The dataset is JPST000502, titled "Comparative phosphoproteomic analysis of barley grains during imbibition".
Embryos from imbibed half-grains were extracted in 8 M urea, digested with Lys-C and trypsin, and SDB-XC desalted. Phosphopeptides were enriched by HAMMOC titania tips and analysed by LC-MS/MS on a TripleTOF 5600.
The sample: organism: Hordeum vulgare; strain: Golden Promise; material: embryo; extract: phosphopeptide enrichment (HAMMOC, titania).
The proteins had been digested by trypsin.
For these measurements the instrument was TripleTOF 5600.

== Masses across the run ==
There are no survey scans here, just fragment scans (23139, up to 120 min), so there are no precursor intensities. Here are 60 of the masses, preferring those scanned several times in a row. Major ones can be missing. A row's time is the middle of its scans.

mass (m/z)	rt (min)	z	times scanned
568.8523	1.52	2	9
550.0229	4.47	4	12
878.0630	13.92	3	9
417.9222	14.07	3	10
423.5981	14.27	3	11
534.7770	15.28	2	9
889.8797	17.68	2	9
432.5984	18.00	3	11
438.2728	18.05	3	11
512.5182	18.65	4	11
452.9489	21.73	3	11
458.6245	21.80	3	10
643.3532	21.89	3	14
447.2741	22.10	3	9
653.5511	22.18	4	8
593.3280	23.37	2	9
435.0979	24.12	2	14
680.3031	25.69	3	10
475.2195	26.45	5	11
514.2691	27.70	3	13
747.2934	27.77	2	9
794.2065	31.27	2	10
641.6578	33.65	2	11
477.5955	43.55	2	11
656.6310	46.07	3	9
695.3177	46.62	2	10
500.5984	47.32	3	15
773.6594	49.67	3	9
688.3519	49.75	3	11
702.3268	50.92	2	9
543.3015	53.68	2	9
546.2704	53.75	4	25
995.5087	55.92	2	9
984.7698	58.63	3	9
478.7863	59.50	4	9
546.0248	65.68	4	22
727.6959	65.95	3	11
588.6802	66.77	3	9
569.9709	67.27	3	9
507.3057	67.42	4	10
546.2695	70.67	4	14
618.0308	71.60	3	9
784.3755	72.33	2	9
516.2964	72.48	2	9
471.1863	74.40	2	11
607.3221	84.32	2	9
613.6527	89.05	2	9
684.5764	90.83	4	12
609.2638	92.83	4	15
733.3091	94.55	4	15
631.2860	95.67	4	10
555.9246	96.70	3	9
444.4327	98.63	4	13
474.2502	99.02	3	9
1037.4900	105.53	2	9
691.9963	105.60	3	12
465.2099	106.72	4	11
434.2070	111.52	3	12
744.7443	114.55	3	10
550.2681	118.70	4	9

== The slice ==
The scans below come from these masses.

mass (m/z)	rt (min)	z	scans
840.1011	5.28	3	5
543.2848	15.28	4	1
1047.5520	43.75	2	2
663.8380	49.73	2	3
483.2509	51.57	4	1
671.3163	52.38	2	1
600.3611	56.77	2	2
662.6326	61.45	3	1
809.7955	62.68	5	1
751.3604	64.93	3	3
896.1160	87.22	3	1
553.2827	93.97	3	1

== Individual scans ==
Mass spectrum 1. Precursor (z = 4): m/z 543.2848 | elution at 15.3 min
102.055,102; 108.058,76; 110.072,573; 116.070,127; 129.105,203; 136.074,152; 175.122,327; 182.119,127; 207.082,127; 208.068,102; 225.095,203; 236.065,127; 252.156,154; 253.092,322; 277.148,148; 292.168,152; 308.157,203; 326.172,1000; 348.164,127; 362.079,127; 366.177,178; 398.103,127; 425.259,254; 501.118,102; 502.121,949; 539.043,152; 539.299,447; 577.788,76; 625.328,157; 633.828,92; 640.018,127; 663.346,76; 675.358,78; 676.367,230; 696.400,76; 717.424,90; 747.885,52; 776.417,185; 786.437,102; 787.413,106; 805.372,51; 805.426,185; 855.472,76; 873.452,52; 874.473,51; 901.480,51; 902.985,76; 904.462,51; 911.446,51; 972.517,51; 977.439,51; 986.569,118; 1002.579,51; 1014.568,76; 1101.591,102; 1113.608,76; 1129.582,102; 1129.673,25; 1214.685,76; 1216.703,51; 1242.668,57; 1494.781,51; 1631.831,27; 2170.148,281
Sequence: DHLYLEREPLVEHNIHR [0.90]
Ions assigned: immonium H 110.072 | y4 539.299 | y1 175.122 | b2 253.092 | y3 425.259 | y5 676.367 | a2 225.095 | b3 366.177 | immonium Y 136.074 | b3-18 348.164 | y15^3 640.018 | immonium E 102.055 | b10^2 633.828 | y14^2 902.985 | b12^2 747.885 | y7 904.462 | b12 1494.781 | b13 1631.831

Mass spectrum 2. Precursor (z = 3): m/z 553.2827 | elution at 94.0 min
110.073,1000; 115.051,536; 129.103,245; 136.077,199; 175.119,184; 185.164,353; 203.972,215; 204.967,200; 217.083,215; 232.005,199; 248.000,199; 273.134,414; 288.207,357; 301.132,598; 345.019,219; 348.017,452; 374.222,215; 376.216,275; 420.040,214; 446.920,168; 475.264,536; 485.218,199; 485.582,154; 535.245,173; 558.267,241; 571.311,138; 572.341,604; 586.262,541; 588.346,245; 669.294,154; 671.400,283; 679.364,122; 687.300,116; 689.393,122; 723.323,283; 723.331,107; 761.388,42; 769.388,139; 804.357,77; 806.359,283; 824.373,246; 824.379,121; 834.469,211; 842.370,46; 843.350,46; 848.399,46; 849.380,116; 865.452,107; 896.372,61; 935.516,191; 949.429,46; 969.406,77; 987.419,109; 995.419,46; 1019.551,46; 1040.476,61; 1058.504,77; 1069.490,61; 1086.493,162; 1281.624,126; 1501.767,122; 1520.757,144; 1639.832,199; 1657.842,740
Sequence: HYVGEHTYVPVTQK [0.99]
Ions assigned: immonium H 110.073 | y5 572.341 | b2 301.132 | b5 586.262 | a2 273.134 | b7-18 806.359 | y6 671.400 | b6 723.323 | y3 376.216 | b7 824.373 | y1-18 129.103 | a5 558.267 | y7 834.469 | immonium Y 136.077 | b8-18^2 485.218 | y8 935.516 | b9 1086.493 | y13 1520.757 | y12^2 679.364 | b8 987.419 | a9 1058.504 | b8-18 969.406

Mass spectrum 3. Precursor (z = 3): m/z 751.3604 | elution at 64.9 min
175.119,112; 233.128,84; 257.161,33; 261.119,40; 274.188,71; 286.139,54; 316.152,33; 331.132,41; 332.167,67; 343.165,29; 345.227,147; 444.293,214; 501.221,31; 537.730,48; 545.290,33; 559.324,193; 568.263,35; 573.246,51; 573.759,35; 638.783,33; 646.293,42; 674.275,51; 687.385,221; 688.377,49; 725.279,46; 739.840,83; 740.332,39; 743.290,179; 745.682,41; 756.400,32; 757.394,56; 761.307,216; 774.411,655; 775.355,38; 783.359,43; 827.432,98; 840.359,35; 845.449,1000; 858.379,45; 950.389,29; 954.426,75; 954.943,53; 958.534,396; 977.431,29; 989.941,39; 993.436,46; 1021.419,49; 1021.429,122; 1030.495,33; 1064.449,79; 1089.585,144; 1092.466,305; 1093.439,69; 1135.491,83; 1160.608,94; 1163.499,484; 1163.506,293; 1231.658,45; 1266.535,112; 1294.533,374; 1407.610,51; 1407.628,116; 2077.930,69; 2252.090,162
Sequence: ADRDESSPYAAMLASQDVAVR [0.99]
Ions assigned: y8 845.449 | y7 774.411 | b11 1163.499 | y9 958.534 | b12 1294.533 | b10 1092.466 | y6 687.385 | b7 761.307 | y4 444.293 | y5 559.324 | b7-18 743.290 | y3 345.227 | y10 1089.585 | b13 1407.628 | y1 175.119 | y8-18 827.432 | y11 1160.608 | b14^2 739.840 | b18^2 954.426 | y2 274.188 | b20 2077.930 | y7-17 757.394 | int(DVA) 286.139 | b11-18^2 573.246 | b6 674.275 | b9 1021.419 | b10-18^2 537.730 | a9 993.436 | y12 1231.658 | b15^2 783.359 | precursor-17^3 745.682 | b19^2 989.941 | b8-18 840.359 | y2-17 257.161 | y10^2 545.290 | y7-18 756.400

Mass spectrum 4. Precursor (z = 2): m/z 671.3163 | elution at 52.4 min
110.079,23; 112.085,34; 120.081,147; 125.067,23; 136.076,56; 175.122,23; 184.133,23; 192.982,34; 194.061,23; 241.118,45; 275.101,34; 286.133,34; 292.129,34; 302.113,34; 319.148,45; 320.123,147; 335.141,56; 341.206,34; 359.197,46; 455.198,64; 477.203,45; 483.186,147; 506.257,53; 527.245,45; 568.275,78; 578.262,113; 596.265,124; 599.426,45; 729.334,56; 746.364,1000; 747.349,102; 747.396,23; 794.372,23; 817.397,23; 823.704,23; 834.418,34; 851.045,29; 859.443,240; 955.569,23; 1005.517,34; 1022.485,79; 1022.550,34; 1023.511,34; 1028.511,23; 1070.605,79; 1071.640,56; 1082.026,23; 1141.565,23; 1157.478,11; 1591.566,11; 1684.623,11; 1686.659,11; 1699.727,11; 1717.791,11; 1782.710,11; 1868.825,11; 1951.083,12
Sequence: DGFYLPATAAC(+57.02)R [0.90]
Ions assigned: y7 746.364 | y8 859.443 | immonium F 120.081 | b3 320.123 | b4 483.186 | b5 596.265 | y5 578.262 | a5 568.275 | y7-17 729.334 | immonium Y 136.076 | a3 292.129 | b3-18 302.113 | y1 175.122

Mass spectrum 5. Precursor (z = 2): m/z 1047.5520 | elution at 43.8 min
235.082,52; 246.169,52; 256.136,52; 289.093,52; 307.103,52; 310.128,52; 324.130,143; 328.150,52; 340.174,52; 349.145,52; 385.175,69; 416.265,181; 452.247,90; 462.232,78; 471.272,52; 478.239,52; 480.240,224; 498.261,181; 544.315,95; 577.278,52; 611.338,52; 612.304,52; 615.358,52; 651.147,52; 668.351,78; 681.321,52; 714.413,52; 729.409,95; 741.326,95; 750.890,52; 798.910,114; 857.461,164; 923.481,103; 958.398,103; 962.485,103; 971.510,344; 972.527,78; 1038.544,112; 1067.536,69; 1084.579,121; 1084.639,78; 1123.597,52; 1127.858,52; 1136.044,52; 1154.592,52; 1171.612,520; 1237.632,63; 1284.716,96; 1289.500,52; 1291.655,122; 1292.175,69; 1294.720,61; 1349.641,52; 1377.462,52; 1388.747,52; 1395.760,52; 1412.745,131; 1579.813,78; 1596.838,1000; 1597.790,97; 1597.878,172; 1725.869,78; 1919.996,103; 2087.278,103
Sequence: IGPTEPSQLSINQNAQGLAR [0.99]
Ions assigned: y15 1596.838 | y11 1171.612 | y9 971.510 | b5-18 480.240 | y4 416.265 | b5 498.261 | y8 857.461 | y13 1412.745 | y10 1084.579 | precursor-18^2 1038.544 | b9 923.481 | y18^2 962.485 | b19 1919.996 | y12 1284.716 | y5 544.315 | y7 729.409 | y15-17 1579.813 | y16 1725.869 | b12 1237.632 | int(PTE) 328.150 | y6 615.358 | b11 1123.597 | y11-17 1154.592 | y13-17 1395.760

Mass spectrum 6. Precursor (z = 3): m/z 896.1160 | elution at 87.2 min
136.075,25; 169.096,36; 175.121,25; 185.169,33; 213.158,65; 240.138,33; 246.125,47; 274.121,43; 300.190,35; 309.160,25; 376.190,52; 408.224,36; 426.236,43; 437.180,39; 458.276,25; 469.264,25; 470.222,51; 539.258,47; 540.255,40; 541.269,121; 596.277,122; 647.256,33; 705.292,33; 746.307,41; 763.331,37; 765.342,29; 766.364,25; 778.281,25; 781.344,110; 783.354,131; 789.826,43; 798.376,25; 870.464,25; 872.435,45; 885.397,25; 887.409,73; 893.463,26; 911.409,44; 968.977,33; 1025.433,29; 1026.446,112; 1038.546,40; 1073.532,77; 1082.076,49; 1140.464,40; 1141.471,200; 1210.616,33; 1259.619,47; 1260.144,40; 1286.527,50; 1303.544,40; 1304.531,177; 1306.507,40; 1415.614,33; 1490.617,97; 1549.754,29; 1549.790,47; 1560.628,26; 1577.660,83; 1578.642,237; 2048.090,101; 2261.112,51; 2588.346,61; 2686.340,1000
Sequence: APASVDPILENAFRS(+79.97)PAHGESTLVK [0.90]
Ions assigned: b6 541.269 | y19-98 2048.090 | y19^2 1073.532 | y20 2261.112 | y20-98^2 1082.076 | y23^2 1259.619 | y24^3 872.435 | b5 426.236 | y10 1038.546 | b2 169.096 | b5-18 408.224 | b3 240.138 | y23-98^2 1210.616 | b4-18 309.160 | y8 870.464
Likely interfering peptide: LVSWYDNEWGYSNR, 2+, precursor 894.90. Ions: b2 213.158 | b3 300.190 | y3 376.190 | y4 539.258 | y5 596.277 | y9 1140.464

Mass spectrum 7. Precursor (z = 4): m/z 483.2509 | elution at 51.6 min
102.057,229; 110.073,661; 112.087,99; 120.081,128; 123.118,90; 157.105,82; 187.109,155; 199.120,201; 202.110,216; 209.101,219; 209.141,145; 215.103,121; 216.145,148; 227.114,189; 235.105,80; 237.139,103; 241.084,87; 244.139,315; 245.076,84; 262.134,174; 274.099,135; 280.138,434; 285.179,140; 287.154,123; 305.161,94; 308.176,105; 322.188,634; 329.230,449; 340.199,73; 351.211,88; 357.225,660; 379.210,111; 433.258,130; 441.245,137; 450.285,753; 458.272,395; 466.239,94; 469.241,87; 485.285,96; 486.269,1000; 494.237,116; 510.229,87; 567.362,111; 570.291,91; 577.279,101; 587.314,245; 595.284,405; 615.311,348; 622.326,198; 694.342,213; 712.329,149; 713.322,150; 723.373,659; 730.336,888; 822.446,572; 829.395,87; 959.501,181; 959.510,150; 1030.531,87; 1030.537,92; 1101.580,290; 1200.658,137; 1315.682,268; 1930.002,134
Sequence: RSLEEDVAAHVTGDFRK [0.99]
Ions assigned: b4 486.269 | b6 730.336 | y3 450.285 | immonium H 110.073 | b3 357.225 | y6 723.373 | y7 822.446 | a3 329.230 | int(AAH) 280.138 | a4 458.272 | b5 615.311 | b2 244.139 | y10 1101.580 | y12 1315.682 | a5 587.314 | immonium E 102.057 | int(AH) 209.101 | y5 622.326 | b2-17 227.114 | int(DV-28) 187.109 | b6-17 713.322 | y8 959.510 | b6-18 712.329 | a2 216.145 | y11 1200.658 | y3-17 433.258 | immonium F 120.081 | int(DV) 215.103 | b14^3 494.237 | int(VAAH) 379.210 | immonium R-17 112.087 | y9 1030.537 | b7 829.395 | b4-17 469.241 | int(ED) 245.076 | b3-17 340.199

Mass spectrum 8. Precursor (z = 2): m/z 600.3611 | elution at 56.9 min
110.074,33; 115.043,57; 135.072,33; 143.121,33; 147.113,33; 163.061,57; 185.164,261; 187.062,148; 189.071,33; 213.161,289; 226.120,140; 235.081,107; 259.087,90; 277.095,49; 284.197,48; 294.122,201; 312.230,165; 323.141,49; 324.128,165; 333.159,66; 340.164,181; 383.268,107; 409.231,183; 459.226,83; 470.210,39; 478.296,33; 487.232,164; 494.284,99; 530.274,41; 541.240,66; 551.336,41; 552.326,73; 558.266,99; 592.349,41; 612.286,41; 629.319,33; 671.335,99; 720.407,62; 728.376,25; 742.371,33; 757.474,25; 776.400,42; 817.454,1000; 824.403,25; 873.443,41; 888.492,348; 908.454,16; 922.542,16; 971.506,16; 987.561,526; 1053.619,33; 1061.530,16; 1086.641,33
Sequence: LVVAPQNFAIK [0.99]
Ions assigned: y7 817.454 | y9 987.561 | y8 888.492 | b2 213.161 | a2 185.164 | y7^2 409.231 | int(PQN) 340.164 | b3 312.230 | int(PQNF) 487.232 | int(PQ) 226.120 | b4 383.268 | y9^2 494.284 | int(PQNFA) 558.266 | y6 720.407 | y5 592.349 | y4 478.296 | y1 147.113 | b10 1053.619 | y10 1086.641

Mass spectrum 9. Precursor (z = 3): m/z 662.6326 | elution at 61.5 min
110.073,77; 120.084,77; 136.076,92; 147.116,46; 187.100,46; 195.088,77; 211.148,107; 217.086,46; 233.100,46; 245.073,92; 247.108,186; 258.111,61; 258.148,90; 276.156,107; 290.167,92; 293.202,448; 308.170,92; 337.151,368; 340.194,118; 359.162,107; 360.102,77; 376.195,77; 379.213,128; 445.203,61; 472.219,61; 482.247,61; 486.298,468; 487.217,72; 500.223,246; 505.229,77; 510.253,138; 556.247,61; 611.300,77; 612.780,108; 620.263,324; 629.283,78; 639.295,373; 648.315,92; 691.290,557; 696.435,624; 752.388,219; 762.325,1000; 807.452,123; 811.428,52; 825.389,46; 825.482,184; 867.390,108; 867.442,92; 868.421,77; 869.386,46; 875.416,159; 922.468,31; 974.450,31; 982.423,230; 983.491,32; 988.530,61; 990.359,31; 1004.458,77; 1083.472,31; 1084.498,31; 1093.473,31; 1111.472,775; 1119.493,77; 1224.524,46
Sequence: HGLAMEIDDEIAADENDK [0.99]
Ions assigned: y7 762.325 | b10 1111.472 | y6 691.290 | b6 639.295 | y5 620.263 | b9 982.423 | b7 752.388 | y8 875.416 | b5 510.253 | b4 379.213 | b11^2 612.780 | b8 867.390 | y3-17 359.162 | b3 308.170 | y4 505.229 | y9 1004.458 | immonium H 110.073 | b2 195.088 | a6 611.300 | y10 1119.493 | y4-18 487.217 | int(AAD) 258.111 | b10^2 556.247 | b10-18 1093.473

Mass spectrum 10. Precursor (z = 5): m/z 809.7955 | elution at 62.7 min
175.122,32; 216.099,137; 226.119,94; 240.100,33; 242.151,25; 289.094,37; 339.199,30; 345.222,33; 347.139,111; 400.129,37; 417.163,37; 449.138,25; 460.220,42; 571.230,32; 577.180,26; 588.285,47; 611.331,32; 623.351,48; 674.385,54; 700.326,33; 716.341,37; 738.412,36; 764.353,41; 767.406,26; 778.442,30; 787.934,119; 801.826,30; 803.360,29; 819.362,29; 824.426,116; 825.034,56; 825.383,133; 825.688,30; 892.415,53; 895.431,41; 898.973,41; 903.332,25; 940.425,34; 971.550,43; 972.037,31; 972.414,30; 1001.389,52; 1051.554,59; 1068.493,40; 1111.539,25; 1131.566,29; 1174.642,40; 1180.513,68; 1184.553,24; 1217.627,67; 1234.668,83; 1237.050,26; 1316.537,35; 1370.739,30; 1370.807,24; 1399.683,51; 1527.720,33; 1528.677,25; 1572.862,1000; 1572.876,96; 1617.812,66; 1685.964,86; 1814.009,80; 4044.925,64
Sequence: SQMLQQSSC(+57.02)HVLQQQC(+57.02)C(+57.02)QQLPQIPEQIRHEAVR [0.50] or SQMLQQSSC(+57.02)HVLQQQC(+57.02)C(+57.02)QQLPQIPEQLRHEAVR [0.50]
These differ only by I and L, which have the same mass.
Ions assigned, assuming the first: y13 1572.862 | b2 216.099 | b3 347.139 | int(PQ) 226.119 | y14 1685.964 | y10 1234.668 | y15 1814.009 | b19^2 1180.513 | y10-17 1217.627 | precursor 4044.925 | y17^2 1051.554 | y11^2 674.385 | b15^2 892.415 | b5 588.285 | y16^2 971.550 | b4 460.220 | b13^2 764.353 | b6 716.341 | y12^2 738.412 | y3 345.222 | b13 1527.720 | b12^2 700.326 | y1 175.122 | y5 611.331 | b16^2 972.414 | b7 803.360 | y18^2 1131.566 | b20^2 1237.050 | int(LQ) 242.151

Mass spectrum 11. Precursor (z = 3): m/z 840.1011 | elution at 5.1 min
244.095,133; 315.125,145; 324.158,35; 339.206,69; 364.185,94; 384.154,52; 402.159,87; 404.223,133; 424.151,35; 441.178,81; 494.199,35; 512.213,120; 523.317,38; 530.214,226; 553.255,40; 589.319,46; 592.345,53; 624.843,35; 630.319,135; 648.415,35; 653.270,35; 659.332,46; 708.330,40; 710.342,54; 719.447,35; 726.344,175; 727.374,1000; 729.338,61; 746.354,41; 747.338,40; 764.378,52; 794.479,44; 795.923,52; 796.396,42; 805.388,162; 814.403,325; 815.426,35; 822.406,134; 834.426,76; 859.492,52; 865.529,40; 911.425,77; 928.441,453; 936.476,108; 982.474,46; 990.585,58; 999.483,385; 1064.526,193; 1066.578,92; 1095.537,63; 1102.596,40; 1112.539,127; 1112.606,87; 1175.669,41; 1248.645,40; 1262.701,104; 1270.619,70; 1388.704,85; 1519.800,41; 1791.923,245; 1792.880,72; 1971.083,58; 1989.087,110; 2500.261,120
Sequence: DAGASQPVPIGALASALANSPPETQR [0.99]
Ions assigned: y6 727.374 | y8 928.441 | y9 999.483 | y7 814.403 | b20 1791.923 | b6 530.214 | b12 1064.526 | b8 726.344 | b9-18 805.388 | b4 315.125 | y5 630.319 | b3 244.095 | y3 404.223 | b6-18 512.213 | y20 1989.087 | b10 936.476 | y6^2 364.185 | b5 402.159 | b16-18 1388.704 | y8-17 911.425 | precursor-17^3 834.426 | y12 1270.619 | y10-17 1095.537 | y20-18 1971.083 | y6-17 710.342 | b5-18 384.154 | y9-17 982.474 | y7-18 796.396 | b17 1519.800 | b14 1248.645 | b8-18 708.330 | y22^2 1102.596

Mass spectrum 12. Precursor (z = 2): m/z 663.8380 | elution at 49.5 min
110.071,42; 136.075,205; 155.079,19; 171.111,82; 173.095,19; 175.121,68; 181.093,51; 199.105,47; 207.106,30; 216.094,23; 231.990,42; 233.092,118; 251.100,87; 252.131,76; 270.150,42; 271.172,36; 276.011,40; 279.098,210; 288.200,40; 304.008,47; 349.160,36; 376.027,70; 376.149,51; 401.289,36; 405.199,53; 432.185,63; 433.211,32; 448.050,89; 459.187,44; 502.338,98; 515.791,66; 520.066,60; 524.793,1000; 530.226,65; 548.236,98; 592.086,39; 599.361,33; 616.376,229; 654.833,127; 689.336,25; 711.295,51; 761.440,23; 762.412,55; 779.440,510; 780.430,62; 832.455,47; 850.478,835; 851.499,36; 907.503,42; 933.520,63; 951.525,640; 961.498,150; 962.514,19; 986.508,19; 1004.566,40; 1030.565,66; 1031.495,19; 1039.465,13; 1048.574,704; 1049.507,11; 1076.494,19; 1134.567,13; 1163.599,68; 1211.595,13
Sequence: YDPTAYNTILR [0.99]
Ions assigned: y9^2 524.793 | y7 850.478 | y9 1048.574 | y8 951.525 | y6 779.440 | y5 616.376 | b2 279.098 | immonium Y 136.075 | precursor-18^2 654.833 | y4 502.338 | b5 548.236 | a2 251.100 | y10 1163.599 | y1 175.121 | y9-18 1030.565 | y9-18^2 515.791 | b5-18 530.226 | y8-18 933.520 | y6-17 762.412 | b6 711.295 | b3 376.149 | y7-18 832.455 | b4-18 459.187 | y2 288.200 | y2-17 271.172 | y3 401.289 | y5-17 599.361 | y6-18 761.440 | b9 1039.465 | b10-18 1134.567

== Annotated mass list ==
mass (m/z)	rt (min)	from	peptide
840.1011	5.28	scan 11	DAGASQPVPIGALASALANSPPETQR
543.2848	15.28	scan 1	DHLYLEREPLVEHNIHR
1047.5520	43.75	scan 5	IGPTEPSQLSINQNAQGLAR
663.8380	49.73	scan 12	YDPTAYNTILR
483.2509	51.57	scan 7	RSLEEDVAAHVTGDFRK
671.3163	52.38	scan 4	DGFYLPATAAC(+57.02)R
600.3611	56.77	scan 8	LVVAPQNFAIK
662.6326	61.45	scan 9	HGLAMEIDDEIAADENDK
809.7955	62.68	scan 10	SQMLQQSSC(+57.02)HVLQQQC(+57.02)C(+57.02)QQLPQIPEQIRHEAVR (I or L uncertain)
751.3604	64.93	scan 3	ADRDESSPYAAMLASQDVAVR
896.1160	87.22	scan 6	APASVDPILENAFRS(+79.97)PAHGESTLVK
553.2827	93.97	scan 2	HYVGEHTYVPVTQK